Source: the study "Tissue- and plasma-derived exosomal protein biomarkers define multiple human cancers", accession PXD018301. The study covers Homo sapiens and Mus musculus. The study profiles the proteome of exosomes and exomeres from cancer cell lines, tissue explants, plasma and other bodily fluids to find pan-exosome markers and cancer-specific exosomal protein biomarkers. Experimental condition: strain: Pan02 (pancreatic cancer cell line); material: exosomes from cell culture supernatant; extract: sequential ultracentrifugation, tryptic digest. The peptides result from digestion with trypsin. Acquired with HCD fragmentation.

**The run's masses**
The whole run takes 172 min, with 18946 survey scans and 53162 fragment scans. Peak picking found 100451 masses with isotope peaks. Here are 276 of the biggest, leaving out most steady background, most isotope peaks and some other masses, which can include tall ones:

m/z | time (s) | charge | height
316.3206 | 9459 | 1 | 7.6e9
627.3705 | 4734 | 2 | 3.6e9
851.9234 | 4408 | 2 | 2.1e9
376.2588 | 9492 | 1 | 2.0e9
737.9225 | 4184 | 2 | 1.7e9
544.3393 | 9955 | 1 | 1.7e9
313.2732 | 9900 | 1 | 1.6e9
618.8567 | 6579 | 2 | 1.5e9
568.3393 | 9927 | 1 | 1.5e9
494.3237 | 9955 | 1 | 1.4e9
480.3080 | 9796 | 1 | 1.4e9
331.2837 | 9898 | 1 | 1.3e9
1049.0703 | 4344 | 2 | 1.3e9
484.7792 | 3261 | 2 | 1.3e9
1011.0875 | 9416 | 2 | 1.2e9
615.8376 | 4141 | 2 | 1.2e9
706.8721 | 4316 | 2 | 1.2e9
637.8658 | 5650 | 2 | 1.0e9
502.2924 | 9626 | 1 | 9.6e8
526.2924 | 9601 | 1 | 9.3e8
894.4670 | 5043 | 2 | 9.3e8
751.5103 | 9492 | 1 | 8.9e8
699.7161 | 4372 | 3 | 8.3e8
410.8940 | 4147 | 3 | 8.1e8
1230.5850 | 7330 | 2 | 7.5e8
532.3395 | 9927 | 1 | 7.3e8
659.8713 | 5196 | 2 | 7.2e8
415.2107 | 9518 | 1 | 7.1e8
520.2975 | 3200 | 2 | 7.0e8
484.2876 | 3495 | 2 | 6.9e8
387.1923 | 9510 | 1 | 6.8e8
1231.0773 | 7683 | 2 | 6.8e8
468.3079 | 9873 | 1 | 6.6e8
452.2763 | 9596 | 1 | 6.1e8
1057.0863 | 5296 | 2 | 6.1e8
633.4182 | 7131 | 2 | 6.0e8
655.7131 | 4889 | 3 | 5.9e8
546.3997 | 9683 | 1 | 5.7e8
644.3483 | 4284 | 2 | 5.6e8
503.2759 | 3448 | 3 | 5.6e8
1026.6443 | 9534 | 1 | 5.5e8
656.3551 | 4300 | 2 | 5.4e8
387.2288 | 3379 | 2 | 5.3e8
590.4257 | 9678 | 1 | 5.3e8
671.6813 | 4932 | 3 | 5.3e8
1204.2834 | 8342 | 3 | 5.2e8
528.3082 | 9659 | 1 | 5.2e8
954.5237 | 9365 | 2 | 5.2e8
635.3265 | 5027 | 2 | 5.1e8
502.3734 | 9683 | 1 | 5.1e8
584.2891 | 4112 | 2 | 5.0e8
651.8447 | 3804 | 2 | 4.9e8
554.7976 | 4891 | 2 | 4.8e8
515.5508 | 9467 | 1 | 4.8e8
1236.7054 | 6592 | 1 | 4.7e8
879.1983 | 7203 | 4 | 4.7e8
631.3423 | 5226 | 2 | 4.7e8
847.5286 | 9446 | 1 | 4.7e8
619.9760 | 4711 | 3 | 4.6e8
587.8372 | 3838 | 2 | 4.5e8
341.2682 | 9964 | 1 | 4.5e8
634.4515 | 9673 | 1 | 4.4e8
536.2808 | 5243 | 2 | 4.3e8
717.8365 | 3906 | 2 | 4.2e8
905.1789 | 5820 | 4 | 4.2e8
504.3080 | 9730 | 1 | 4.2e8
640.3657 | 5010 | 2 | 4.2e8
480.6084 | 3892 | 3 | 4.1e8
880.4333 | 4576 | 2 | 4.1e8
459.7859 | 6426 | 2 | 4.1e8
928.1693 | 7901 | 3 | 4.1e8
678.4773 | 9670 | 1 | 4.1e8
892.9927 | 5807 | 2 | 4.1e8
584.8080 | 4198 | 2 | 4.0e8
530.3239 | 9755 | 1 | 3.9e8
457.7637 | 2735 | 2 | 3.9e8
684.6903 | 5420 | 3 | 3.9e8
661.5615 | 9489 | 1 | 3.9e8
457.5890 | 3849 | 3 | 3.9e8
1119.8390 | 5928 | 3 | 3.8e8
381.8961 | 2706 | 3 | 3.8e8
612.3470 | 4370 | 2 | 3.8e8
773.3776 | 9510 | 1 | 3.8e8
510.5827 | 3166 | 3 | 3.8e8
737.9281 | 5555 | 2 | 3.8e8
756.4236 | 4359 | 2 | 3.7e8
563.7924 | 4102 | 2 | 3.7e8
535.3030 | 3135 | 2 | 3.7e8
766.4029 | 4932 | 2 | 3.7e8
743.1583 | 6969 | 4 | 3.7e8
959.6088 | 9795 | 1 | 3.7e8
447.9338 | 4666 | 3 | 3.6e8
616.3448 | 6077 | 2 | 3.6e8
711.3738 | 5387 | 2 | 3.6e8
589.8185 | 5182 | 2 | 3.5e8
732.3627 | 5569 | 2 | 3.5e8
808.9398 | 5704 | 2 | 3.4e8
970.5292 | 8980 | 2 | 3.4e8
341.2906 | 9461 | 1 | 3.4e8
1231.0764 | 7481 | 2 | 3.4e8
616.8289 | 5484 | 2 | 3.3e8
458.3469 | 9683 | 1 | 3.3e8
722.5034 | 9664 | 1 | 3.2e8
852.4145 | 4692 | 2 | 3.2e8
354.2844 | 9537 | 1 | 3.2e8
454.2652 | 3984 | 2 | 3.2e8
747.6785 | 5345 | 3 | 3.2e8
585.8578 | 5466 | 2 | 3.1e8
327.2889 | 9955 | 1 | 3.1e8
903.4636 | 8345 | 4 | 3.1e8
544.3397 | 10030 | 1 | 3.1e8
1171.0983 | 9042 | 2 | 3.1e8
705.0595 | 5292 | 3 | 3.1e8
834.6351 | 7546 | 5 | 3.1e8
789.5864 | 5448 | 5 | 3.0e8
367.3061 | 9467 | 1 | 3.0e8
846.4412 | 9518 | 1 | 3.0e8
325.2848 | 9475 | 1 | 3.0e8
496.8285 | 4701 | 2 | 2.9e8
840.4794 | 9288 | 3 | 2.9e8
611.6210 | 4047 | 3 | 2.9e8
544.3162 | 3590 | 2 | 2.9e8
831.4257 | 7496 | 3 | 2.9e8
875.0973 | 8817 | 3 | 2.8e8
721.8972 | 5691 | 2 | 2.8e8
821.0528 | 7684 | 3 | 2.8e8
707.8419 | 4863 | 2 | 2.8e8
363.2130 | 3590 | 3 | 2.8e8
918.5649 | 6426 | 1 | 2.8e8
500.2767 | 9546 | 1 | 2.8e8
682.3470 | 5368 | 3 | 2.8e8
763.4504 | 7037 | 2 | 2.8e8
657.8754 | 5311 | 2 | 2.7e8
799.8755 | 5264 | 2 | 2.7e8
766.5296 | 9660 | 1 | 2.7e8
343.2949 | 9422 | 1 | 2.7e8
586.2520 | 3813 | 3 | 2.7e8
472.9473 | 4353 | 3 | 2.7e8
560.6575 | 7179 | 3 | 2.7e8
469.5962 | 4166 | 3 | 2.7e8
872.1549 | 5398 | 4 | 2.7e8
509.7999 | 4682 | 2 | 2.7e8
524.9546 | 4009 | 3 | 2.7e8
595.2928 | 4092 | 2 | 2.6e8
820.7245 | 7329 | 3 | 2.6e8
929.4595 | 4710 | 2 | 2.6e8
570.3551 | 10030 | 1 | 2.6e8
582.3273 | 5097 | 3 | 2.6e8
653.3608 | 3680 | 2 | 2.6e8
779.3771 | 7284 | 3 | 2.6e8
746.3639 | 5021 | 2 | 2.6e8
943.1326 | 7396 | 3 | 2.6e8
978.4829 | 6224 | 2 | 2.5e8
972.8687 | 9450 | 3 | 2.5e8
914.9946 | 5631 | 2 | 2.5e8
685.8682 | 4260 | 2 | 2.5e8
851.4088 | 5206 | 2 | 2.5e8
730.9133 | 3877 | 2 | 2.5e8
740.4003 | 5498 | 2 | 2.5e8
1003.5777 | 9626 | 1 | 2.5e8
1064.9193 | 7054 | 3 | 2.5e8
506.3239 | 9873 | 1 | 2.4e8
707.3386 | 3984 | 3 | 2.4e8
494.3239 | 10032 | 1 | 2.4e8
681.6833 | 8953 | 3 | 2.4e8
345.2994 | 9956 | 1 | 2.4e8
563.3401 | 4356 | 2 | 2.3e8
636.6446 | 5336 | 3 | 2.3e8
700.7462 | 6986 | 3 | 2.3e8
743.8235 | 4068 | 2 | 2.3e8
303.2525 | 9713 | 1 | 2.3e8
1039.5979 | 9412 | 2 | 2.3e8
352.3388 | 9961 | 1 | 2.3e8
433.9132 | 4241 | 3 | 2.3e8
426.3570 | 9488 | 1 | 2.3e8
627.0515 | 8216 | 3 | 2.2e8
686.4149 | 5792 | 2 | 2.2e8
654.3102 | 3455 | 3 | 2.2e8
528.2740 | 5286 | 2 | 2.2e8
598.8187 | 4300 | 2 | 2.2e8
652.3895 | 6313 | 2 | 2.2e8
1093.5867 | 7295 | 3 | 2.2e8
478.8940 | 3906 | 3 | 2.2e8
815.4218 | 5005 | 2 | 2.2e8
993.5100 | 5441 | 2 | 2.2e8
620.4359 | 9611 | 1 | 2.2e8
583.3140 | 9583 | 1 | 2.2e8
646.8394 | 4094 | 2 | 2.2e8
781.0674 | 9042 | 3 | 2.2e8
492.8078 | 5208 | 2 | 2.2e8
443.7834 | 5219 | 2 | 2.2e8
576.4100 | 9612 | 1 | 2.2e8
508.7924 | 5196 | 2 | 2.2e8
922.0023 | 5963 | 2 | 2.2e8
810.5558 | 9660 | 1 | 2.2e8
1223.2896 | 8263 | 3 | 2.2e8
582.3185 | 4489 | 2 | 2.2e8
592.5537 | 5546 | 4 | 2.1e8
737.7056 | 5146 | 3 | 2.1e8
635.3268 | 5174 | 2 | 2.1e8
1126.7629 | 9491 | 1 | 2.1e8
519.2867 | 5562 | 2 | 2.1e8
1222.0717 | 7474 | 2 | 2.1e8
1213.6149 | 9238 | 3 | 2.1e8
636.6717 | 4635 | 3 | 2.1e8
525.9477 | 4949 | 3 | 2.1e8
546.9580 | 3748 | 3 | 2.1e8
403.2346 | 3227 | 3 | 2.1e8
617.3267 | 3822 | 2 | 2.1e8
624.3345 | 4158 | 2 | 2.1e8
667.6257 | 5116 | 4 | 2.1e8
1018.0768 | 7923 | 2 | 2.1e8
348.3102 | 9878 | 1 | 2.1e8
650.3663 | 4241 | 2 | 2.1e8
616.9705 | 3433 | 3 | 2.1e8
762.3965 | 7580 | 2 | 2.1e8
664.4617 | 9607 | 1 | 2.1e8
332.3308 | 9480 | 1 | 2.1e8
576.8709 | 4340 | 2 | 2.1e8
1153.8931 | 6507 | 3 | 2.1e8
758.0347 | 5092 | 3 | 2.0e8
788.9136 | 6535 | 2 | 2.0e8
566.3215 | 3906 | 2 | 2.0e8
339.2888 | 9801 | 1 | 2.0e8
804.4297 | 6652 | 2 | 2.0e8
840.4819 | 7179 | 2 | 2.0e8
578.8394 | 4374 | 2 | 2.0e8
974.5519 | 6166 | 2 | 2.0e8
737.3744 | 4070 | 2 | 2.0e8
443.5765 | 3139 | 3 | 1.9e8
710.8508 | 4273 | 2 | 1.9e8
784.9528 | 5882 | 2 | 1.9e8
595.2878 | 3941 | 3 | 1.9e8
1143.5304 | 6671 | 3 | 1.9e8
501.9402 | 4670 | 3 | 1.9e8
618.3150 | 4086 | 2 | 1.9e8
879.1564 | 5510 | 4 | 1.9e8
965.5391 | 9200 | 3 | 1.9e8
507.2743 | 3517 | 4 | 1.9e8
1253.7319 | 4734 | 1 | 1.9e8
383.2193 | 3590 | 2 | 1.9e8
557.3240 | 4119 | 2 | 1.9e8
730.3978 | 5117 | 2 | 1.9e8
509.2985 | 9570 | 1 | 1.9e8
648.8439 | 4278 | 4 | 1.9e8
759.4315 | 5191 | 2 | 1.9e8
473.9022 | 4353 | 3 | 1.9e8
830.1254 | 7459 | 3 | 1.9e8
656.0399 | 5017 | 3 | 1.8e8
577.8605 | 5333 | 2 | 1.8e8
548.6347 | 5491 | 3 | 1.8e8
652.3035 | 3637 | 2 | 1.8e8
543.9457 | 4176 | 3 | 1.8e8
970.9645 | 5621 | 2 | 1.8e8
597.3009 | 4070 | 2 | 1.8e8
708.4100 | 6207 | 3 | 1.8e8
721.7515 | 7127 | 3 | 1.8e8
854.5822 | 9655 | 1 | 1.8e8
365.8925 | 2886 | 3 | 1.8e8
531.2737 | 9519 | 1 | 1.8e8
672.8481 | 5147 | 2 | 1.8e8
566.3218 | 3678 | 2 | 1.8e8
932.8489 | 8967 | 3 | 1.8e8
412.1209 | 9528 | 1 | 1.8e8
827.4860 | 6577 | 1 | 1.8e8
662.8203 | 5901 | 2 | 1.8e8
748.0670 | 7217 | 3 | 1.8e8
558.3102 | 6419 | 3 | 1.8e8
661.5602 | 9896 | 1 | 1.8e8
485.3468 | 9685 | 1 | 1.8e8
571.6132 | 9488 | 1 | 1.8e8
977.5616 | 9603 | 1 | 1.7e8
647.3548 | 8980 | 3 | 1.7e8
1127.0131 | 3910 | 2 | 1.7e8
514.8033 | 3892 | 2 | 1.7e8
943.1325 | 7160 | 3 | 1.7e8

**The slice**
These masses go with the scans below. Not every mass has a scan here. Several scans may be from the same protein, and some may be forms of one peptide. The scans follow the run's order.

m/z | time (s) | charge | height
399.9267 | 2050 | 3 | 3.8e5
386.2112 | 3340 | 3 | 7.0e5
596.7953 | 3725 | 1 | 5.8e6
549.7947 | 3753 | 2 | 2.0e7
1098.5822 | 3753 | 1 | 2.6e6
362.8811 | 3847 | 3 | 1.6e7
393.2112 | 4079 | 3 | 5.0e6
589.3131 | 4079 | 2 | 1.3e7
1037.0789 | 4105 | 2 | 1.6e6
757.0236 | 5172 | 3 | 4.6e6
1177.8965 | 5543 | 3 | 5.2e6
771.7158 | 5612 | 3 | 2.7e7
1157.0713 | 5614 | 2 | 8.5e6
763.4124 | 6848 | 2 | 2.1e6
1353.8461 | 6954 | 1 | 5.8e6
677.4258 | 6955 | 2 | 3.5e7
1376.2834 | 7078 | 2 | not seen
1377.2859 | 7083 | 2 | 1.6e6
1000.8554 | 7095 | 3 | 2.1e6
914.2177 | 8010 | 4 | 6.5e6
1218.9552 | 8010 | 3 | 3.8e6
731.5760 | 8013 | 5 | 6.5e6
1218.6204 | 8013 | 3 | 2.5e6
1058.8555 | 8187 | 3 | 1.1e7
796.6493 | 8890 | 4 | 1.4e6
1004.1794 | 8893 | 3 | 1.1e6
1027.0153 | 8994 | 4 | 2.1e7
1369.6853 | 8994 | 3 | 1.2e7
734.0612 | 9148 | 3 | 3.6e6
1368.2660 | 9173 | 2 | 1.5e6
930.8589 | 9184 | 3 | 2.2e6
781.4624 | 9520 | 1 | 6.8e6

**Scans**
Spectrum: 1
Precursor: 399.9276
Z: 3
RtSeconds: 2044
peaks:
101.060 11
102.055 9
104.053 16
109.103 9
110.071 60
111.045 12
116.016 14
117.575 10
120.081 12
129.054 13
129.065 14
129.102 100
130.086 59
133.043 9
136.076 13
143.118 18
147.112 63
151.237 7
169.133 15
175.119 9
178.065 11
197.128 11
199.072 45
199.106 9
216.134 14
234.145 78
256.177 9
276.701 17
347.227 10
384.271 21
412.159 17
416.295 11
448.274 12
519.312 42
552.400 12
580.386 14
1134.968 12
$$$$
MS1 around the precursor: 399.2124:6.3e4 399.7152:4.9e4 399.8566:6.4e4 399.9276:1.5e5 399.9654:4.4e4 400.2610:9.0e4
What each peak is: y1 = 147.112; y2 = 234.145; y2++ = 117.575; y3 = 347.227; y4 = 448.274; y5 = 519.312; b2 = 256.177; b3 = 384.271; b5 = 580.386; y1-H2O = 129.102; y1-NH3 = 130.086; y2-H2O = 216.134; b2-NH3++ = 120.081; a5 = 552.400; internal PV-CO = 169.133; internal PV = 197.128
Suggested sequence: VRKPVVATISK 0.99
Protein: Cystine/glutamate transporter (Slc7a11, Q9WTR6)

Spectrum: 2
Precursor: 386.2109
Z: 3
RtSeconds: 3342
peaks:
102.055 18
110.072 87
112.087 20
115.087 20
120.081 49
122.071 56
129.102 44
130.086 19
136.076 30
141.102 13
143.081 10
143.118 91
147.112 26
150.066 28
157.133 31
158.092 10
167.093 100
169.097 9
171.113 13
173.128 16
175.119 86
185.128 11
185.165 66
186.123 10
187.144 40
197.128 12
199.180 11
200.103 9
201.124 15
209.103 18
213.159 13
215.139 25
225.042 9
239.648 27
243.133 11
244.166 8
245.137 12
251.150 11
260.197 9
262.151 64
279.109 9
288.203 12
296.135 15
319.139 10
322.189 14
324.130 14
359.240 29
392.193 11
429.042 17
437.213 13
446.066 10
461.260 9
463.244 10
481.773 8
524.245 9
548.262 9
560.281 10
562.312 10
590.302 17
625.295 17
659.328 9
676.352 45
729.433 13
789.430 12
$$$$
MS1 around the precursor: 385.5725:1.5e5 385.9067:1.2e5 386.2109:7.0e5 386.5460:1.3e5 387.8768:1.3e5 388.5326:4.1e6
What each peak is: y1 = 175.119; y3++ = 239.648; y7++ = 481.773; b2 = 324.130; b3 = 437.213; y1-NH3 = 158.092; y3-NH3 = 461.260; y4-NH3 = 590.302; a1 = 167.093; a2 = 296.135; Imm-E = 102.055; Imm-H = 110.072; Imm-R-NH3 = 112.087; Imm-F = 120.081
Suggested sequence: [Carbamidomethyl]-HELIEFRR 0.60; else H[Carbamidomethyl]ELIEFRR 0.30
The site of the modification is ambiguous.
Protein: Clathrin heavy chain 1 (Cltc, Q68FD5)

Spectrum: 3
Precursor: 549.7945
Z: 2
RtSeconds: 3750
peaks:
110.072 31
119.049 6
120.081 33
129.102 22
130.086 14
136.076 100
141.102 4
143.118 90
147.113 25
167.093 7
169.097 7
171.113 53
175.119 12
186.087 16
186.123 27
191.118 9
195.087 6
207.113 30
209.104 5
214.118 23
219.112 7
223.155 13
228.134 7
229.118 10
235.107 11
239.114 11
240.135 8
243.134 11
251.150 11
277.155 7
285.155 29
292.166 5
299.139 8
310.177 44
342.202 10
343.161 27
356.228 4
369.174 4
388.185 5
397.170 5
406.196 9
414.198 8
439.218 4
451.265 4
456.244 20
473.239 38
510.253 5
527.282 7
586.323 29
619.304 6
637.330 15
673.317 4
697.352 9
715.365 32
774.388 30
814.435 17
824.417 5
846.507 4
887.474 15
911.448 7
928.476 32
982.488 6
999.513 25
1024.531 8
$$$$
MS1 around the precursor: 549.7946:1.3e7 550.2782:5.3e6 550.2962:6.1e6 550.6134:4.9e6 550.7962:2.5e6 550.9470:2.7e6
What each peak is: y1 = 147.113; y2 = 310.177; y3 = 473.239; y4 = 586.323; y5 = 715.365; y6 = 814.435; y7 = 928.476; y8 = 999.513; b2 = 171.113; b3 = 285.155; y1-H2O = 129.102; y1-NH3 = 130.086; y2-H2O = 292.166; y5-H2O = 697.352; y7-NH3 = 911.448; y8-NH3 = 982.488; a2 = 143.118; internal AN = 186.087; internal NV-CO = 186.123; internal NV = 214.118; internal VE = 229.118; internal EL = 243.134; internal LY = 277.155; internal VEL = 342.202; internal NVE = 343.161; internal ELY-H2O = 388.185; internal ELY = 406.196; internal ANVE = 414.198; internal NVEL = 456.244; Imm-Y = 136.076
Suggested sequence: VANVELYYK 0.99
Protein: Clathrin heavy chain 1 (Cltc, Q68FD5)
Apparently also in the isolation window: YAFATAHIHGEIYR [z=3] - y1 = 175.119; b2 = 235.107; y3 = 451.265; y5 = 637.330; y6 = 774.388; y7 = 887.474; y8 = 1024.531

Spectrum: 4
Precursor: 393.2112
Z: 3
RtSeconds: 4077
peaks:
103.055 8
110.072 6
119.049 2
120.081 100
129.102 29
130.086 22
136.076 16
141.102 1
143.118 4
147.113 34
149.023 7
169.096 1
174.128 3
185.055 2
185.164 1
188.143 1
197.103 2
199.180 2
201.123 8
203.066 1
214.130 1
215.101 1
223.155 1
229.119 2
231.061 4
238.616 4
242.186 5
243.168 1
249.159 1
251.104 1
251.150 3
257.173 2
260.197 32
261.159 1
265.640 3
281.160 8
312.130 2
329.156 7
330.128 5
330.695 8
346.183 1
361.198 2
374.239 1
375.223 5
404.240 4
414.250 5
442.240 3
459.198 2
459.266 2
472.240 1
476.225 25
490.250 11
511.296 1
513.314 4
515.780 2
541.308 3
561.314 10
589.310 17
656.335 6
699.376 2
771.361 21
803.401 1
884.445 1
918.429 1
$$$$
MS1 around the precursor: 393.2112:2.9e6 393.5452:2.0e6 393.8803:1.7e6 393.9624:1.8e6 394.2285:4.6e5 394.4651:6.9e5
What each peak is: y1 = 147.113; y2 = 260.197; y3 = 375.223; y4 = 490.250; y9++ = 515.780; b3 = 361.198; b4 = 476.225; b4++ = 238.616; b5 = 589.310; b7 = 803.401; b8 = 918.429; y1-H2O = 129.102; y1-NH3 = 130.086; y2-H2O = 242.186; y2-NH3 = 243.168; y4-H2O = 472.240; b4-NH3 = 459.198; a5 = 561.314; internal DL-CO = 201.123; internal DD-CO = 203.066; internal GR = 214.130; internal VD = 215.101; internal DL = 229.119; internal DD = 231.061; internal GRD = 329.156; internal VDD = 330.128; internal GRDL = 442.240; Imm-F = 120.081
Suggested sequence: FGRDLVDDLK 0.99
Protein: Annexin A5 (Anxa5, P48036)

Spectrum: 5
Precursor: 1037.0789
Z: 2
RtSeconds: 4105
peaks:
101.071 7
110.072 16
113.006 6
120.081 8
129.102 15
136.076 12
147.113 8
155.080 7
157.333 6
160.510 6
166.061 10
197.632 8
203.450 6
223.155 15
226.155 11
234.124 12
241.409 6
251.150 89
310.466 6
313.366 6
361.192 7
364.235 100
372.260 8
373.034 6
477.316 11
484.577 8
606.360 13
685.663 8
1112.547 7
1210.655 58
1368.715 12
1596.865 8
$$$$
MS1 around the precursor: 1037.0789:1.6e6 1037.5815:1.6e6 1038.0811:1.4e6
What each peak is: y1 = 147.113; y3 = 372.260; y11 = 1210.655; y13 = 1368.715; b2 = 251.150; b3 = 364.235; b4 = 477.316; b5 = 606.360; y1-H2O = 129.102; a2 = 223.155; internal PK = 226.155; Imm-Q = 101.071; Imm-H = 110.072; Imm-F = 120.081
Suggested sequence: LHIIEVGTPPTGNQPFPKK 0.90
Protein: Clathrin heavy chain 1 (Cltc, Q68FD5)

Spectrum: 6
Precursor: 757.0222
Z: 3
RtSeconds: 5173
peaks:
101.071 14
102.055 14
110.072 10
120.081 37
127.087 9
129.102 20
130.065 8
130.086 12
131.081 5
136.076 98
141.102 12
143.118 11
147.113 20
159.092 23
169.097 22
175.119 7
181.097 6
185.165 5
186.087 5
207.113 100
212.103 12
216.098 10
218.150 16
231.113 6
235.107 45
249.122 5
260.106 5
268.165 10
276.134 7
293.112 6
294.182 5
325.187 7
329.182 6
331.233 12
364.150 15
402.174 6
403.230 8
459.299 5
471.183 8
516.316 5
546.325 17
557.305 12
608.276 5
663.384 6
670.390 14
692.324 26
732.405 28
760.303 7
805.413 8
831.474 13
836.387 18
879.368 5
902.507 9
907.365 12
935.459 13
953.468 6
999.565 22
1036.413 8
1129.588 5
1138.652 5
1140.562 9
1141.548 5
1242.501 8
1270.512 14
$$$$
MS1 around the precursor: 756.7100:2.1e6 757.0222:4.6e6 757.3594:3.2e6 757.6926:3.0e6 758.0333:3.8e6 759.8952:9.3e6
What each peak is: y1 = 147.113; y2 = 218.150; y3 = 331.233; y5 = 546.325; y6 = 732.405; y7 = 831.474; y8 = 902.507; y9 = 999.565; y16++ = 953.468; b2 = 235.107; b3 = 364.150; b10 = 1270.512; y1-H2O = 129.102; y1-NH3 = 130.086; a2 = 207.113; internal PA-CO = 141.102; internal PA = 169.097; internal SQ = 216.098; internal PAV = 268.165; internal YE = 293.112; internal SQL = 329.182; internal WSQ = 402.174; Imm-Q = 101.071; Imm-E = 102.055; Imm-F = 120.081; Imm-Y = 136.076; Imm-W = 159.092
Suggested sequence: AYEFAERC[Carbamidomethyl]NEPAVWSQLAK 0.90
Protein: Clathrin heavy chain 1 (Cltc, Q68FD5)

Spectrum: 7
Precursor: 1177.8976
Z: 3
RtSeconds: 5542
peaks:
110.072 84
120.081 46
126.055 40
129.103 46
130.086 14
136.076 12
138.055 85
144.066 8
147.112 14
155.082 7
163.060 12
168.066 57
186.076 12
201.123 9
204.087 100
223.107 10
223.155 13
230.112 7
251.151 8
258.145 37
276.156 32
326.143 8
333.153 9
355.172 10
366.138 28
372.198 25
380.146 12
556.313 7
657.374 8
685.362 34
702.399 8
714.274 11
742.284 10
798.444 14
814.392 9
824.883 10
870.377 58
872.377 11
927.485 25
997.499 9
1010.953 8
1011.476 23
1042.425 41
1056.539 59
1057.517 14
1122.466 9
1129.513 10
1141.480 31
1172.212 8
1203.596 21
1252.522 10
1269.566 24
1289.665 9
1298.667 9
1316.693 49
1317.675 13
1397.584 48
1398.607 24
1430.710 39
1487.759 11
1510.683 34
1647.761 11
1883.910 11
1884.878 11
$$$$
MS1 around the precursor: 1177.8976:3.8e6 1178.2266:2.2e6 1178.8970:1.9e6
What each peak is: y1 = 147.112; y2 = 276.156; y5 = 714.274; y6 = 870.377; y8 = 1042.425; y9 = 1141.480; y10 = 1269.566; y11 = 1397.584; y12 = 1510.683; y13 = 1647.761; b3 = 372.198; b5 = 556.313; b6 = 685.362; b7 = 798.444; b8 = 927.485; b9 = 1056.539; b10 = 1203.596; b11 = 1316.693; b12 = 1430.710; b13 = 1487.759; b17 = 1883.910; y1-H2O = 129.103; y1-NH3 = 130.086; y2-H2O = 258.145; y10-NH3 = 1252.522; b3-NH3 = 355.172; b11-H2O = 1298.667; internal GP = 155.082; internal HI-CO = 223.155; internal HI = 251.151; internal PNN = 326.143; Imm-H = 110.072; Imm-F = 120.081; Imm-Y = 136.076
Suggested sequence: TNRLAELEEFINGPNNAHIQQVGDRC[Carbamidomethyl]YDEK isolated at M+1 0.80; else TNRLAELEEFINGPNN[Deamidated]AHIQQVGDRC[Carbamidomethyl]YDEK 0.10; else TNRLAELEEFINGPN[Deamidated]NAHIQQVGDRC[Carbamidomethyl]YDEK 0.05
A deamidated peptide is hard to tell from a heavier isotope of the unmodified one.
Protein: Clathrin heavy chain 1 (Cltc, Q68FD5)

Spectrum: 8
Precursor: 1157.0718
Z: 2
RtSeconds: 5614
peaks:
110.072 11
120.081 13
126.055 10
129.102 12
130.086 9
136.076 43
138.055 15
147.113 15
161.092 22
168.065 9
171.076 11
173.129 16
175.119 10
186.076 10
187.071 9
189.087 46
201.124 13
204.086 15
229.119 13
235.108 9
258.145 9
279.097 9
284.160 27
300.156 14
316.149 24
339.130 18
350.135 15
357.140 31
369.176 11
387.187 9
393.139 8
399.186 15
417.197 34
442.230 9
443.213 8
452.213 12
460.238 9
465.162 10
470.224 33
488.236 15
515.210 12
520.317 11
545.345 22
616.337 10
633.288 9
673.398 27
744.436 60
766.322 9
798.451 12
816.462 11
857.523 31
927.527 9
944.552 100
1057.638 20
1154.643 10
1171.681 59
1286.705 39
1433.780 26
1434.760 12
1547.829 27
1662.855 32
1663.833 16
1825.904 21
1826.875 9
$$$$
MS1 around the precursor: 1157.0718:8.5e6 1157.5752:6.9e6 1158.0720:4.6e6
What each peak is: y1 = 147.113; y4 = 545.345; y5 = 673.398; y6 = 744.436; y7 = 857.523; y8 = 944.552; y9 = 1057.638; y10 = 1171.681; y11 = 1286.705; y12 = 1433.780; y13 = 1547.829; y14 = 1662.855; y15 = 1825.904; b2 = 189.087; b4 = 417.197; b5 = 488.236; b7 = 766.322; y1-H2O = 129.102; y1-NH3 = 130.086; y2-H2O = 258.145; y8-NH3 = 927.527; y10-NH3 = 1154.643; b2-H2O = 171.076; b3-H2O = 284.160; b4-H2O = 399.186; b5-H2O = 470.224; b6-H2O = 633.288; a2 = 161.092; a5 = 460.238; internal SI-CO = 173.129; internal DA = 187.071; internal SI = 201.124; internal ID = 229.119; internal AY = 235.108; internal YD = 279.097; internal IDA = 300.156; internal SID = 316.149; internal DAY = 350.135; internal SIDA = 387.187; internal YDN = 393.139; internal DAYD = 465.162; Imm-F = 120.081; Imm-Y = 136.076
Suggested sequence: TSIDAYDNFDNISLAQRLEK 0.99
Protein: Clathrin heavy chain 1 (Cltc, Q68FD5)

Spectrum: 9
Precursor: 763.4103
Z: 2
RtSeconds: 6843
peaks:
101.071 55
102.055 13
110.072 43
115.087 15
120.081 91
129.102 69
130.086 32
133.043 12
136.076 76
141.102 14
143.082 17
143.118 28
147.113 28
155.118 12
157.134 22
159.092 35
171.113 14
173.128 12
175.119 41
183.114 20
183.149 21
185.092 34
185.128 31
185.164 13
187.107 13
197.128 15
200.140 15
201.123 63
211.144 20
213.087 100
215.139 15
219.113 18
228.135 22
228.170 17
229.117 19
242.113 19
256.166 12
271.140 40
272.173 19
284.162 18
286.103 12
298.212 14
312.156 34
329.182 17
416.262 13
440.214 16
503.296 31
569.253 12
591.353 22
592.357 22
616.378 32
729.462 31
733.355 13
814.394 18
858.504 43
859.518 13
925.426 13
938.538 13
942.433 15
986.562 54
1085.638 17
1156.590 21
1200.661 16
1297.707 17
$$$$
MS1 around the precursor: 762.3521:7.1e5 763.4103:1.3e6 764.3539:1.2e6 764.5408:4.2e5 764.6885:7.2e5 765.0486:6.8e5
What each peak is: y1 = 175.119; y4 = 503.296; y5 = 616.378; y6 = 729.462; y7 = 858.504; y8 = 986.562; y9 = 1085.638; y10 = 1200.661; y11 = 1297.707; b2 = 229.117; a2 = 201.123; internal PDV = 312.156; internal TQV = 329.182; internal PDVQ = 440.214; internal PDVQE = 569.253; Imm-Q = 101.071; Imm-E = 102.055
Suggested sequence: DLPDVQELITQVR 0.99
Protein: Signal recognition particle subunit SRP68 (Srp68, Q8BMA6)

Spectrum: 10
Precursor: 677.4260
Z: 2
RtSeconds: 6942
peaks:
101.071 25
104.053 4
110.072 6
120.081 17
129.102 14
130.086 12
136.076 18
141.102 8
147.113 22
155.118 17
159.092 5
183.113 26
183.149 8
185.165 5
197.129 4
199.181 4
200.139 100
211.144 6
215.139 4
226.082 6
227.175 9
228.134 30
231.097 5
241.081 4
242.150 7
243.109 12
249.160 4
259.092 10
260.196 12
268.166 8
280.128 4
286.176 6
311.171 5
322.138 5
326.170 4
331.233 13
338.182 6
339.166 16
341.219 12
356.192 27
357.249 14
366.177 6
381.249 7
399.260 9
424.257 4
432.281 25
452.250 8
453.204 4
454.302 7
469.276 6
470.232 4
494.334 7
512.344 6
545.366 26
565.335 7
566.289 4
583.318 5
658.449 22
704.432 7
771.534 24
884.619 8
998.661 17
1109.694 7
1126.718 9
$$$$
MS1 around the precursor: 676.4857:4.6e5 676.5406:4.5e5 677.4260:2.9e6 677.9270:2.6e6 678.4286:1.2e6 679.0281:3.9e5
What each peak is: y1 = 147.113; y2 = 260.196; y3 = 331.233; y4 = 432.281; y5 = 545.366; y6 = 658.449; y7 = 771.534; y8 = 884.619; y9 = 998.661; y10 = 1126.718; b2 = 228.134; b3 = 356.192; b4 = 470.232; b5 = 583.318; y1-H2O = 129.102; y1-NH3 = 130.086; y10-NH3 = 1109.694; b3-H2O = 338.182; b3-NH3 = 339.166; b5-NH3 = 566.289; a2 = 200.139; internal LT-H2O = 197.129; internal LL-CO = 199.181; internal LT = 215.139; internal LL = 227.175; internal LQ = 242.150; internal QN = 243.109; internal LTA-H2O = 268.166; internal LTA = 286.176; internal NLL = 341.219; internal ILTA = 399.260; internal NLLI = 454.302; internal LQNL = 469.276; Imm-Q = 101.071
Suggested sequence: NLQNLLILTAIK 0.99
Protein: Clathrin heavy chain 1 (Cltc, Q68FD5) (or a close relative)

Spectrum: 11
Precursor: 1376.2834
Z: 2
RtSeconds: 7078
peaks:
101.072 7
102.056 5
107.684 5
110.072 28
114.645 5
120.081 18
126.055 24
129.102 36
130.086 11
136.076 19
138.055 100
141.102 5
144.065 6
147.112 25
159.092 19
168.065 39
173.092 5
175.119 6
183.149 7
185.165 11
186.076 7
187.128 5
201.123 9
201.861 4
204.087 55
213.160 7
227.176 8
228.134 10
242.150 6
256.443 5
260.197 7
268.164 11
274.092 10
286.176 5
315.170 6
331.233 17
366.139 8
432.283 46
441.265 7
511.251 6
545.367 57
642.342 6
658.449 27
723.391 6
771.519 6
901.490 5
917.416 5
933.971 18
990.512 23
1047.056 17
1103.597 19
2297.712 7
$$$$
What each peak is: y1 = 147.112; y2 = 260.197; y3 = 331.233; y4 = 432.283; y5 = 545.367; y6 = 658.449; y7 = 771.519; b2 = 213.160; b4 = 441.265; b6 = 642.342; b16++ = 933.971; b17++ = 990.512; b18++ = 1047.056; b19++ = 1103.597; y1-H2O = 129.102; y1-NH3 = 130.086; b7-H2O = 723.391; a2 = 185.165; internal TA = 173.092; internal LL = 227.176; internal NL = 228.134; internal LQ = 242.150; internal LTA-H2O = 268.164; internal LTA = 286.176; Imm-Q = 101.072; Imm-E = 102.056; Imm-H = 110.072; Imm-F = 120.081
Suggested sequence: IVLDNSVFSEHRNLQNLLILTAIK isolated at M+1 0.90
Protein: Clathrin heavy chain 1 (Cltc, Q68FD5) (or a close relative)

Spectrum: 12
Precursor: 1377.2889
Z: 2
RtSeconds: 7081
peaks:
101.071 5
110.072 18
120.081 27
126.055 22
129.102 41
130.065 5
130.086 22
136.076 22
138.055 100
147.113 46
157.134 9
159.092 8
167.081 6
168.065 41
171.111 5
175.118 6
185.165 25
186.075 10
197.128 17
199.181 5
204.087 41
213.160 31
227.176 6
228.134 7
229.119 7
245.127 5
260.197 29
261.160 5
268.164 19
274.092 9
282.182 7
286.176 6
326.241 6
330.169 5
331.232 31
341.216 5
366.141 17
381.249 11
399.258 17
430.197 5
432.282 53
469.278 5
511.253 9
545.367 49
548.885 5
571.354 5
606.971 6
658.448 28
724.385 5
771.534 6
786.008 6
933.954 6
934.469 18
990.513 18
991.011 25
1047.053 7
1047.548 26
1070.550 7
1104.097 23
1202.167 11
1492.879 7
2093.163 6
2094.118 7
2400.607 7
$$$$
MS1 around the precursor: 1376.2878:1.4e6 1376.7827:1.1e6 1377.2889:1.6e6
What each peak is: y1 = 147.113; y2 = 260.197; y3 = 331.232; y4 = 432.282; y5 = 545.367; y6 = 658.448; y7 = 771.534; b2 = 213.160; b3 = 326.241; b16++ = 934.469; b17++ = 991.011; b18 = 2094.118; b18++ = 1047.548; b19++ = 1104.097; y1-H2O = 129.102; y1-NH3 = 130.086; b7-H2O = 724.385; b21-H2O++ = 1202.167; a2 = 185.165; internal LL-CO = 199.181; internal LL = 227.176; internal NL = 228.134; internal LD = 229.119; internal LTA-H2O = 268.164; internal LTA = 286.176; internal NLL = 341.216; internal ILTA = 399.258; internal LQNL = 469.278; Imm-Q = 101.071; Imm-H = 110.072; Imm-F = 120.081
Suggested sequence: IVLDN[Deamidated]SVFSEHRNLQNLLILTAIK isolated at M+2 0.45; else IVLDNSVFSEHRN[Deamidated]LQNLLILTAIK isolated at M+2 0.25; else IVLDNSVFSEHRNLQ[Deamidated]NLLILTAIK isolated at M+2 0.10; else IVLDNSVFSEHRNLQN[Deamidated]LLILTAIK isolated at M+2 0.10
Protein: Clathrin heavy chain 1 (Cltc, Q68FD5) (or a close relative)

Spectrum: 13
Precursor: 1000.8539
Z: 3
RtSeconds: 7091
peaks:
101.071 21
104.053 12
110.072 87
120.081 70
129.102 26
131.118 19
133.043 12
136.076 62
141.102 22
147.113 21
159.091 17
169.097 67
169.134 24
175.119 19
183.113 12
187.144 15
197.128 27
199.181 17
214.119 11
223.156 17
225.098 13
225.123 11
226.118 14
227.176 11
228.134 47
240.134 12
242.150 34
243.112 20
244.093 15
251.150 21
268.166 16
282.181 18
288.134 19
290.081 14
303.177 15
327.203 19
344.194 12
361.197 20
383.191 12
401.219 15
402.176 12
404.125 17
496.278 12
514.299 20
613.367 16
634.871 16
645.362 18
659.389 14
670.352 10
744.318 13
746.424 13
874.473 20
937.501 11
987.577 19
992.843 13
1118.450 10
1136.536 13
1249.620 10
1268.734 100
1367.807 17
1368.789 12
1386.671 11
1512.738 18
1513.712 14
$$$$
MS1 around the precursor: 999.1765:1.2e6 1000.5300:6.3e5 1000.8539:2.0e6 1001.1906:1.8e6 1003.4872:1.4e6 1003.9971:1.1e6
What each peak is: y1 = 147.113; y6 = 645.362; y7 = 746.424; y8 = 874.473; y9 = 987.577; y12 = 1268.734; y12++ = 634.871; y13 = 1367.807; b2 = 242.150; b3 = 402.176; b9 = 1118.450; y1-H2O = 129.102; b2-NH3 = 225.123; internal VPA = 268.166; internal PAI = 282.181; internal PVF = 344.194; internal PVFG = 401.219; internal C[Carbamidomethyl]EN = 404.125; internal PVFGI = 514.299; internal PVFGIV = 613.367; Imm-Q = 101.071; Imm-M = 104.053; Imm-F = 120.081; Imm-C(cam) = 133.043
Suggested sequence: LQC[Carbamidomethyl]ENVQDMPVFGIVPAIIQTPSRGTK isolated at M+2 0.90
Protein: Disintegrin and metalloproteinase domain-containing protein 9 (Adam9, Q61072)

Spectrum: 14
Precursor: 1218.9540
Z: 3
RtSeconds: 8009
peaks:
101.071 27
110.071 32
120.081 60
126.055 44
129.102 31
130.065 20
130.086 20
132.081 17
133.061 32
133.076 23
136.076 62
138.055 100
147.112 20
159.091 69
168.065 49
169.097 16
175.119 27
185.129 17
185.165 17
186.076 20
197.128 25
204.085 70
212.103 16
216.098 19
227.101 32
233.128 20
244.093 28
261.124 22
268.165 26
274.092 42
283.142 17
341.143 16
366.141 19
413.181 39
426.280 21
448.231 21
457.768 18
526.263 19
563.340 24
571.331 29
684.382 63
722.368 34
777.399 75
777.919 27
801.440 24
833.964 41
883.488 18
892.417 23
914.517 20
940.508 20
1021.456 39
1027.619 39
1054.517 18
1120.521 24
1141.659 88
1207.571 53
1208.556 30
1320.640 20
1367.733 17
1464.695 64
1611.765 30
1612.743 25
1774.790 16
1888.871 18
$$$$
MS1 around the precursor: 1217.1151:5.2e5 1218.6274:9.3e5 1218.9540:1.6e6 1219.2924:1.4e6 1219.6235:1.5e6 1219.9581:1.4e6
What each peak is: y1 = 175.119; y3 = 448.231; y6 = 777.399; y7 = 892.417; y8 = 1021.456; y9 = 1120.521; y10 = 1207.571; y11 = 1320.640; y13 = 1464.695; y14 = 1611.765; y16 = 1888.871; y20++ = 1208.556; b4 = 426.280; b5 = 563.340; b7 = 801.440; b8 = 914.517; b8++ = 457.768; b9 = 1027.619; b10 = 1141.659; b10++ = 571.331; b12 = 1367.733; b12++ = 684.382; b14++ = 833.964; b15++ = 883.488; b16++ = 940.508; internal NP = 212.103; internal PE = 227.101; internal NPE = 341.143; internal PEW = 413.181; internal PEWL = 526.263; Imm-H = 110.071; Imm-F = 120.081; Imm-Y = 136.076; Imm-W = 159.091
Suggested sequence: RAVVHTHLLNPEWLVNYFGSLSVEDSLEC[Carbamidomethyl]LR isolated at M+1 0.99
Protein: Clathrin heavy chain 1 (Cltc, Q68FD5)

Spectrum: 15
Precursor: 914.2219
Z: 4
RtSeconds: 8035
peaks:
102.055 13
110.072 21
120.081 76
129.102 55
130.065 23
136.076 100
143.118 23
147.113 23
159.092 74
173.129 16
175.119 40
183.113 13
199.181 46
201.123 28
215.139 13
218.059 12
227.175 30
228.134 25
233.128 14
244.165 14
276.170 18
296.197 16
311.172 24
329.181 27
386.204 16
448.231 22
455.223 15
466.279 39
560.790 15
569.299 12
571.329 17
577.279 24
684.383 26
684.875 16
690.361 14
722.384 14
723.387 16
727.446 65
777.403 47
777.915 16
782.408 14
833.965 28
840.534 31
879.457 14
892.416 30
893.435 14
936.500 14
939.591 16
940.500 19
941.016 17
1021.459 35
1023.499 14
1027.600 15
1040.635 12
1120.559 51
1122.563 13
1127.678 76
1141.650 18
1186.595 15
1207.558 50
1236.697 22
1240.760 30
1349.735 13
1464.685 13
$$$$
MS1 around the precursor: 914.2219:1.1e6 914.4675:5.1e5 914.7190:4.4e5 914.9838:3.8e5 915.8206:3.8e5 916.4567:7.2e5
What each peak is: y1 = 175.119; y3 = 448.231; y4 = 577.279; y5 = 690.361; y6 = 777.403; y7 = 892.416; y8 = 1021.459; y10 = 1207.558; y13 = 1464.685; b9 = 1027.600; b10 = 1141.650; b10++ = 571.329; b12++ = 684.383; b14++ = 833.965; b16++ = 940.500; b12-H2O = 1349.735; internal SL-CO = 173.129; internal SL-H2O = 183.113; internal LL-CO = 199.181; internal SL = 201.123; internal LL = 227.175; internal LN = 228.134; Imm-E = 102.055; Imm-H = 110.072; Imm-F = 120.081; Imm-Y = 136.076; Imm-W = 159.092
Suggested sequence: RAVVHTHLLNPEWLVNYFGSLSVEDSLEC[Carbamidomethyl]LR 0.90
Protein: Clathrin heavy chain 1 (Cltc, Q68FD5)

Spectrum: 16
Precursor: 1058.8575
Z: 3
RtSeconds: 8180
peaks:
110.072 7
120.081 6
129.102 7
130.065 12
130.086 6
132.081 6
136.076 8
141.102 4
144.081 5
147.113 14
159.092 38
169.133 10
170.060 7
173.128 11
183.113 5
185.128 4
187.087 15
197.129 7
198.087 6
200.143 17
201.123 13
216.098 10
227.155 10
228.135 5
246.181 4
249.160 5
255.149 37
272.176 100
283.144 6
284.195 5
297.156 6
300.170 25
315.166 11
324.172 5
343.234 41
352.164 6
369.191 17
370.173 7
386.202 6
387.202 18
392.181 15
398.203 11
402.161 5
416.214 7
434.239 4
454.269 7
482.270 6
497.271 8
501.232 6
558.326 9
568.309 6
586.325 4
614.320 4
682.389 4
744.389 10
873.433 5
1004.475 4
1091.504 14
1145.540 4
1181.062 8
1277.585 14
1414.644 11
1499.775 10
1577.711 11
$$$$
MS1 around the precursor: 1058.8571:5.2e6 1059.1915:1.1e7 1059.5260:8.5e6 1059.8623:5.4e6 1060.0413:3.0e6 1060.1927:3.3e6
What each peak is: y1 = 147.113; y2 = 246.181; y3 = 343.234; y5 = 558.326; y7 = 744.389; y8 = 873.433; y9 = 1004.475; y10 = 1091.504; y11 = 1277.585; y12 = 1414.644; y13 = 1577.711; y20++ = 1145.540; y21++ = 1181.062; b2 = 300.170; b3 = 387.202; y1-H2O = 129.102; y1-NH3 = 130.086; y4-NH3 = 454.269; b3-H2O = 369.191; a2 = 272.176; internal PV-CO = 169.133; internal IS-CO = 173.128; internal IS-H2O = 183.113; internal AL = 185.128; internal PV = 197.129; internal NT-H2O = 198.087; internal IS = 201.123; internal NT = 216.098; internal LN = 228.135; internal VAL = 284.195; internal SLN-H2O = 297.156; internal SLN = 315.166; internal NTVA = 386.202; internal TDNA = 402.161; internal SLNT = 416.214; Imm-H = 110.072; Imm-Y = 136.076; Imm-W = 159.092
Suggested sequence: WISLNTVALVTDNAVYHWSMEGESQPVK 0.99
Protein: Clathrin heavy chain 1 (Cltc, Q68FD5)

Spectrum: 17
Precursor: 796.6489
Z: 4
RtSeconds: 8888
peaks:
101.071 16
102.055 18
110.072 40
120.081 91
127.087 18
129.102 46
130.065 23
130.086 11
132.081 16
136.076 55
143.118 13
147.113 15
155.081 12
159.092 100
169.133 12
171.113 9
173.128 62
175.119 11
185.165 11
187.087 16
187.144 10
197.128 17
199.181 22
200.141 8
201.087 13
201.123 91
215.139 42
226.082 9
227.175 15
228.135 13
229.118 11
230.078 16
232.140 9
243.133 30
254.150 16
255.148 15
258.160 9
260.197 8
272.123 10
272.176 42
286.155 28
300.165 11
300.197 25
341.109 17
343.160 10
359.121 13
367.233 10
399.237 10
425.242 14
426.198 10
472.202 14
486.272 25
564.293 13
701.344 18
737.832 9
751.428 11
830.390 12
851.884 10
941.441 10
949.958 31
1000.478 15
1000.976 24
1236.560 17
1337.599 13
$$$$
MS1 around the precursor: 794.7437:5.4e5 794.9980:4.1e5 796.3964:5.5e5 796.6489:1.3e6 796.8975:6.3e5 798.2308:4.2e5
What each peak is: y1 = 175.119; y2 = 232.140; y5 = 564.293; y6 = 701.344; y7 = 830.390; y10 = 1236.560; y11 = 1337.599; y12++ = 737.832; y14++ = 851.884; y16++ = 949.958; y17++ = 1000.478; b2 = 201.123; b3 = 300.197; b4 = 486.272; y16-NH3++ = 941.441; a2 = 173.128; internal PV-CO = 169.133; internal IT-CO = 187.144; internal PV = 197.128; internal IL-CO = 199.181; internal IT = 215.139; internal IL = 227.175; internal DI = 229.118; internal ND = 230.078; internal LE = 243.133; internal VW-CO = 258.160; internal VW = 286.155; internal END-H2O = 341.109; internal NDI = 343.160; internal END = 359.121; internal LVW = 399.237; internal PVLD = 425.242; internal LEND = 472.202; Imm-E = 102.055; Imm-H = 110.072; Imm-F = 120.081; Imm-W = 159.092; y17++ M+1 = 1000.976
Suggested sequence: SLVWILENDITPVLDHTFC[Carbamidomethyl]VEHNAFGR isolated at M+1 0.95
Protein: E3 ubiquitin-protein ligase SMURF1 (Smurf1, Q9CUN6)

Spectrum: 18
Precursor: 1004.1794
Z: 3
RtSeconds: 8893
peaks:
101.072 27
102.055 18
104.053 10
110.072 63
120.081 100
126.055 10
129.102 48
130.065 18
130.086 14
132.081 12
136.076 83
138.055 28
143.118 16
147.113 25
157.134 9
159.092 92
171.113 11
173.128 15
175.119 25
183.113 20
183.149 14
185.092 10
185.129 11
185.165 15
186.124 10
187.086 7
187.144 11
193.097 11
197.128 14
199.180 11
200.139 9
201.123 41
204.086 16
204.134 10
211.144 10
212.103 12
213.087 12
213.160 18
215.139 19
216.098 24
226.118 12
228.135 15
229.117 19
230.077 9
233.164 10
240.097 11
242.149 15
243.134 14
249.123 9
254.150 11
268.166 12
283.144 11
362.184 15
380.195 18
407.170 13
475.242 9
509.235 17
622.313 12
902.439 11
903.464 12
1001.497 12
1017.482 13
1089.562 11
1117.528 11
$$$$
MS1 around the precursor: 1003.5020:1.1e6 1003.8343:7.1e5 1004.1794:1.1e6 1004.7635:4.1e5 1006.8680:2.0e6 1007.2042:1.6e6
What each peak is: y1 = 147.113; y9 = 1089.562; b2 = 243.134; b3 = 380.195; b4 = 509.235; b5 = 622.313; y1-H2O = 129.102; y1-NH3 = 130.086; b3-H2O = 362.184; a1 = 102.055; a2 = 215.139; Imm-Q = 101.072; Imm-M = 104.053; Imm-H = 110.072; Imm-F = 120.081
Suggested sequence: ELHEIFTFLATEVEMQGEMINRIEK isolated at M+3 0.55
Protein: Syntaxin-4 (Stx4, P70452), if the peptide is right

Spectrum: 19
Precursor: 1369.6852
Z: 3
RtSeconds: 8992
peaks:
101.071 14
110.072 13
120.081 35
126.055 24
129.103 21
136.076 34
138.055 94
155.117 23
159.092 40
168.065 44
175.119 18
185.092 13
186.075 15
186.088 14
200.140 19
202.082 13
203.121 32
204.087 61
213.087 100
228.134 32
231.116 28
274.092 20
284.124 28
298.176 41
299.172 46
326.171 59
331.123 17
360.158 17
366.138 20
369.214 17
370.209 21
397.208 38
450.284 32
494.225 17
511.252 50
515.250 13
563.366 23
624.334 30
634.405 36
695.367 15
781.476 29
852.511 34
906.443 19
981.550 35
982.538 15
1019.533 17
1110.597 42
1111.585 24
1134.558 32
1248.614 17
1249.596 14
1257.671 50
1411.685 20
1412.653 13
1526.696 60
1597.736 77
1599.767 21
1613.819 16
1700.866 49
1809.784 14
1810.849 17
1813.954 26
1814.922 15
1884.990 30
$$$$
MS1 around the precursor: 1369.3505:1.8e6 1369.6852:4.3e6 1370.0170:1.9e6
What each peak is: y3 = 450.284; y4 = 563.366; y5 = 634.405; y6 = 781.476; y7 = 852.511; y8 = 981.550; y9 = 1110.597; y10 = 1257.671; y13 = 1613.819; y14 = 1700.866; y15 = 1813.954; y16 = 1884.990; b2 = 231.116; b3 = 360.158; b7 = 906.443; b8 = 1019.533; b9 = 1134.558; b10 = 1248.614; b11 = 1411.685; b12 = 1526.696; b13 = 1597.736; y1-H2O = 129.103; a2 = 203.121; internal PD-CO = 185.092; internal AN = 186.088; internal IN-CO = 200.140; internal SN = 202.082; internal PD = 213.087; internal IN = 228.134; internal DAP = 284.124; internal IAN = 299.172; internal PDI = 326.171; internal SNE = 331.123; internal ANIA = 370.209; internal APDI = 397.208; internal PDIAN = 511.252; internal PDIANI = 624.334; Imm-F = 120.081; Imm-Y = 136.076
Suggested sequence: VMEYINRLDNYDAPDIANIAISNELFEEAFAIFRK isolated at M+2 0.95
Protein: Clathrin heavy chain 1 (Cltc, Q68FD5)

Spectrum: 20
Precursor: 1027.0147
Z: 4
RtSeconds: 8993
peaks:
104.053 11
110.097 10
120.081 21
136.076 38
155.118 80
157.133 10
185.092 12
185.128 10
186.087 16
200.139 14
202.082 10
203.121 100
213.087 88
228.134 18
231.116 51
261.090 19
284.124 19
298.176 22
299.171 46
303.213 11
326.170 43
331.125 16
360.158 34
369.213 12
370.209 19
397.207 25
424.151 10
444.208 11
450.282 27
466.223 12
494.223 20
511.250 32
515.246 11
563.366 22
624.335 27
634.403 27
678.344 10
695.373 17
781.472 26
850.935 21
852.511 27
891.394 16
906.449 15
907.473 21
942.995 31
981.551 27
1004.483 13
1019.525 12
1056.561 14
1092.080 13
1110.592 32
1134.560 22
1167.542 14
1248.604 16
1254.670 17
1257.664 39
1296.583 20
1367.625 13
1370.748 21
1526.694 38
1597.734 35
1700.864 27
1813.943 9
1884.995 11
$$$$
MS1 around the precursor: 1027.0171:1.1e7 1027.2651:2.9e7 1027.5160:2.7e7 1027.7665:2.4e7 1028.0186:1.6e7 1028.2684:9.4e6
What each peak is: y2 = 303.213; y3 = 450.282; y4 = 563.366; y5 = 634.403; y6 = 781.472; y7 = 852.511; y8 = 981.551; y9 = 1110.592; y10 = 1257.664; y11 = 1370.748; y14 = 1700.864; y14++ = 850.935; y15 = 1813.943; y15++ = 907.473; y16 = 1884.995; y16++ = 942.995; y18++ = 1056.561; y19++ = 1092.080; y22++ = 1254.670; b2 = 231.116; b3 = 360.158; b7 = 906.449; b8 = 1019.525; b9 = 1134.560; b10 = 1248.604; b12 = 1526.694; b13 = 1597.734; a2 = 203.121; internal IA-CO = 157.133; internal PD-CO = 185.092; internal IA = 185.128; internal AN = 186.087; internal IN-CO = 200.139; internal SN = 202.082; internal PD = 213.087; internal IN = 228.134; internal ME = 261.090; internal DAP = 284.124; internal IAN = 299.171; internal PDI = 326.170; internal SNE = 331.125; internal ANIA = 370.209; internal APDI = 397.207; internal MEY = 424.151; internal ISNE = 444.208; internal PDIAN = 511.250; internal PDIANI = 624.335; Imm-M = 104.053; Imm-F = 120.081; Imm-Y = 136.076
Suggested sequence: VMEYINRLDNYDAPDIANIAISNELFEEAFAIFRK 0.99
Protein: Clathrin heavy chain 1 (Cltc, Q68FD5)

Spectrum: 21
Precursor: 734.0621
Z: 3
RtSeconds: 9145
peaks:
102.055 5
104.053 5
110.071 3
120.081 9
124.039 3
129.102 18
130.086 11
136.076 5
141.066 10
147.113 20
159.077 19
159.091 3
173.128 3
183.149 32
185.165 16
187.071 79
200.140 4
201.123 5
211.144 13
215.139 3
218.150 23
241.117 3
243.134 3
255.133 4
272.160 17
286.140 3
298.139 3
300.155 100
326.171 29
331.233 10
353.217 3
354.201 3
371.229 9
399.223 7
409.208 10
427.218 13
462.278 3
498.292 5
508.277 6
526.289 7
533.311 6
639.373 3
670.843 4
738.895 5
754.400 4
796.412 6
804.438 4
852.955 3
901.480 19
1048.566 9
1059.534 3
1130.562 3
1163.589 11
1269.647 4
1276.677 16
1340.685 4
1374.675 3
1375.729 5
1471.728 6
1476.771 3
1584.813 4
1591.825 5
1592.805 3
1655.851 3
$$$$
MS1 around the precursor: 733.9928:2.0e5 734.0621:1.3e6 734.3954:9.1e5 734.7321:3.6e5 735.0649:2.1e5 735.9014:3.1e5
What each peak is: y1 = 147.113; y2 = 218.150; y3 = 331.233; y4 = 462.278; y5 = 533.311; y7 = 804.438; y9 = 1048.566; y10 = 1163.589; y11 = 1276.677; y13++ = 738.895; y14 = 1591.825; y14++ = 796.412; y15++ = 852.955; y16++ = 901.480; b2 = 187.071; b3 = 300.155; b4 = 399.223; y1-H2O = 129.102; y1-NH3 = 130.086; y2-H2O = 200.140; y2-NH3 = 201.123; a2 = 159.077; a3 = 272.160; a4 = 371.229; internal PL-CO = 183.149; internal PL = 211.144; internal EL-CO = 215.139; internal EL = 243.134; internal PLD = 326.171; internal PLDT = 427.218; internal PLDTV = 526.289; internal PLDTVL = 639.373; Imm-E = 102.055; Imm-M = 104.053
Suggested sequence: GELVPLDTVLDMLRDAMLAK 0.99
Protein: Adenylate kinase isoenzyme 1 (Ak1, Q9R0Y5)

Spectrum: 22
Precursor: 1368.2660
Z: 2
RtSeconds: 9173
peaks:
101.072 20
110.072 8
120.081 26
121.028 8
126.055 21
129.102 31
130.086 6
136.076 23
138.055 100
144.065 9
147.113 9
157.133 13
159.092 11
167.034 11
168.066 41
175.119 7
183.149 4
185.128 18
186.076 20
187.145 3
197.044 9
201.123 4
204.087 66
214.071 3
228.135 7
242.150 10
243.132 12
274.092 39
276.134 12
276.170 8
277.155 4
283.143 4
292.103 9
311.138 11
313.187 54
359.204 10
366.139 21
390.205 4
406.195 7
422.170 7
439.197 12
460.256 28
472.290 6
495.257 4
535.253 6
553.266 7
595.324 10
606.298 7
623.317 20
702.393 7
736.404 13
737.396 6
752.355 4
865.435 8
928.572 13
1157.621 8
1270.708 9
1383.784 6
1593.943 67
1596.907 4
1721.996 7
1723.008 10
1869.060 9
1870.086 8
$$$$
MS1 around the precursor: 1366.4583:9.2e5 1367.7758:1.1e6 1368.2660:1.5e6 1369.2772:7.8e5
What each peak is: y1 = 175.119; y3 = 359.204; y4 = 472.290; y6 = 702.393; y8 = 928.572; y10 = 1157.621; y11 = 1270.708; y12 = 1383.784; y14 = 1593.943; b2 = 185.128; b3 = 313.187; b4 = 460.256; b5 = 623.317; b6 = 736.404; b7 = 865.435; b5-NH3 = 606.298; a2 = 157.133; a5 = 595.324; internal LEF = 390.205; internal YLE = 406.195; internal QFY = 439.197; internal FYLE = 553.266; Imm-Q = 101.072; Imm-F = 120.081; Imm-Y = 136.076
Suggested sequence: AIQFYLEFKPLLLNDLLMVLSPR isolated at M+2 0.90
Protein: Clathrin heavy chain 1 (Cltc, Q68FD5)

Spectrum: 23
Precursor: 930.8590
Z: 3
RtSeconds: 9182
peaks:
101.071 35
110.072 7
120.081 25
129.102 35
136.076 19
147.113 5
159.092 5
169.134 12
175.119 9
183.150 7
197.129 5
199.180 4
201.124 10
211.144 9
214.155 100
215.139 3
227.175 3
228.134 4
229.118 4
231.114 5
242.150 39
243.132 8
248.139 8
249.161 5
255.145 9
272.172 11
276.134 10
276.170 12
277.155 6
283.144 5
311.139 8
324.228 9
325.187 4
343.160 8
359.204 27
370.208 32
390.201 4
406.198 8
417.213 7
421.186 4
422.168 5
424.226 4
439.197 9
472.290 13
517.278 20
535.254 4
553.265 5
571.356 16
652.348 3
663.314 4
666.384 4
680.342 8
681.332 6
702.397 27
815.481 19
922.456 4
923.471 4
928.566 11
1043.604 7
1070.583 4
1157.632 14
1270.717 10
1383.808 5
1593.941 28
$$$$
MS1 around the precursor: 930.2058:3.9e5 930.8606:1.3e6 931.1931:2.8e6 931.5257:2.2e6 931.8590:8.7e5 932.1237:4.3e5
What each peak is: y1 = 175.119; y2 = 272.172; y3 = 359.204; y4 = 472.290; y5 = 571.356; y6 = 702.397; y7 = 815.481; y8 = 928.566; y10 = 1157.632; y11 = 1270.717; y12 = 1383.808; y14 = 1593.941; b2 = 242.150; b3 = 370.208; b4 = 517.278; b5 = 680.342; y2-NH3 = 255.145; y4-NH3++ = 228.134; b5-NH3 = 663.314; a1 = 101.071; a2 = 214.155; a5 = 652.348; internal PL-CO = 183.150; internal LL-CO = 199.180; internal LS = 201.124; internal PL = 211.144; internal LE-CO = 215.139; internal LL = 227.175; internal DL = 229.118; internal LE = 243.132; internal QF-CO = 248.139; internal YL-CO = 249.161; internal QF = 276.134; internal FK = 276.170; internal YL = 277.155; internal FY-CO = 283.144; internal FY = 311.139; internal PLL = 324.228; internal LND = 343.160; internal LEF = 390.201; internal YLE = 406.198; internal FYL = 424.226; internal QFY = 439.197; internal FYLE = 553.265; internal PLLLND = 666.384; Imm-F = 120.081; Imm-Y = 136.076
Suggested sequence: [Carbamidomethyl]-AIQFYLEFKPLLLNDLLMVLSPR 0.75
Protein: Clathrin heavy chain 1 (Cltc, Q68FD5), if the peptide is right

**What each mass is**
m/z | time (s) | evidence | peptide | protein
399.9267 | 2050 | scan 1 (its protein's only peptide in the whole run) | VRKPVVATISK | Slc7a11 (rests on one peptide)
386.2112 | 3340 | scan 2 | [Carbamidomethyl]-HELIEFRR (site uncertain) | Cltc
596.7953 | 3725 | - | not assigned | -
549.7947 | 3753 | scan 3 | VANVELYYK | Cltc
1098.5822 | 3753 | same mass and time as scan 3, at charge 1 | VANVELYYK | Cltc
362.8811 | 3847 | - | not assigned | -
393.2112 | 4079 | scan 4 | FGRDLVDDLK | Anxa5
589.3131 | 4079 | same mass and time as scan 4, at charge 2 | FGRDLVDDLK | Anxa5
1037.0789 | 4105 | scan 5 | LHIIEVGTPPTGNQPFPKK | Cltc
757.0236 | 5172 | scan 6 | AYEFAERC[Carbamidomethyl]NEPAVWSQLAK | Cltc
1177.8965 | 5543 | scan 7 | TNRLAELEEFINGPNNAHIQQVGDRC[Carbamidomethyl]YDEK isolated at M+1 (uncertain) | Cltc
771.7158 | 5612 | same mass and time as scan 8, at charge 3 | TSIDAYDNFDNISLAQRLEK | Cltc
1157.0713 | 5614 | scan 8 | TSIDAYDNFDNISLAQRLEK | Cltc
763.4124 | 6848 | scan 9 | DLPDVQELITQVR | Srp68
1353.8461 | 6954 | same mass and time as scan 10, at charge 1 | NLQNLLILTAIK | Cltc (or a close relative)
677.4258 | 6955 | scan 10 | NLQNLLILTAIK | Cltc (or a close relative)
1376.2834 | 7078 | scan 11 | IVLDNSVFSEHRNLQNLLILTAIK isolated at M+1 | Cltc (or a close relative)
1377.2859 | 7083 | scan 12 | IVLDN[Deamidated]SVFSEHRNLQNLLILTAIK isolated at M+2 (uncertain) | Cltc (or a close relative)
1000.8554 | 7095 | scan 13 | LQC[Carbamidomethyl]ENVQDMPVFGIVPAIIQTPSRGTK isolated at M+2 | Adam9
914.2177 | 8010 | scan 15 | RAVVHTHLLNPEWLVNYFGSLSVEDSLEC[Carbamidomethyl]LR | Cltc
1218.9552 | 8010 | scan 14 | RAVVHTHLLNPEWLVNYFGSLSVEDSLEC[Carbamidomethyl]LR isolated at M+1 | Cltc
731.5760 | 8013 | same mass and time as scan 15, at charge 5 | RAVVHTHLLNPEWLVNYFGSLSVEDSLEC[Carbamidomethyl]LR | Cltc
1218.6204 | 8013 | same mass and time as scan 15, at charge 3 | RAVVHTHLLNPEWLVNYFGSLSVEDSLEC[Carbamidomethyl]LR | Cltc
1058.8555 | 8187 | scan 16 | WISLNTVALVTDNAVYHWSMEGESQPVK | Cltc
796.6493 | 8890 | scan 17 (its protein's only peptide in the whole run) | SLVWILENDITPVLDHTFC[Carbamidomethyl]VEHNAFGR isolated at M+1 | Smurf1 (rests on one peptide)
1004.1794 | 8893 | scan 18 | ELHEIFTFLATEVEMQGEMINRIEK isolated at M+3 (uncertain) | Stx4, if the peptide is right
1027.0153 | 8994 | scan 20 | VMEYINRLDNYDAPDIANIAISNELFEEAFAIFRK | Cltc
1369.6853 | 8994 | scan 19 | VMEYINRLDNYDAPDIANIAISNELFEEAFAIFRK isolated at M+2 | Cltc
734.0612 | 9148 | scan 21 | GELVPLDTVLDMLRDAMLAK | Ak1
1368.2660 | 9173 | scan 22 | AIQFYLEFKPLLLNDLLMVLSPR isolated at M+2 | Cltc
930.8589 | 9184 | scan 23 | [Carbamidomethyl]-AIQFYLEFKPLLLNDLLMVLSPR (uncertain) | Cltc, if the peptide is right
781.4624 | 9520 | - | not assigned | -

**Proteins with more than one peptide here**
- Scans 2, 3, 5, 6, 7, 8, 10, 11, 12, 14, 15, 16, 19, 20 and 22: 12 peptides of Clathrin heavy chain 1 (Cltc, Q68FD5). These scans cover residues 113-140, 228-246, 638-668, 1011-1034, 1040-1074, 1095-1113, 1180-1209, 1398-1429 and 1482-1509 of its 1675 residues. 2 of the peptides could also come from a close relative. Scan 23 may belong here too.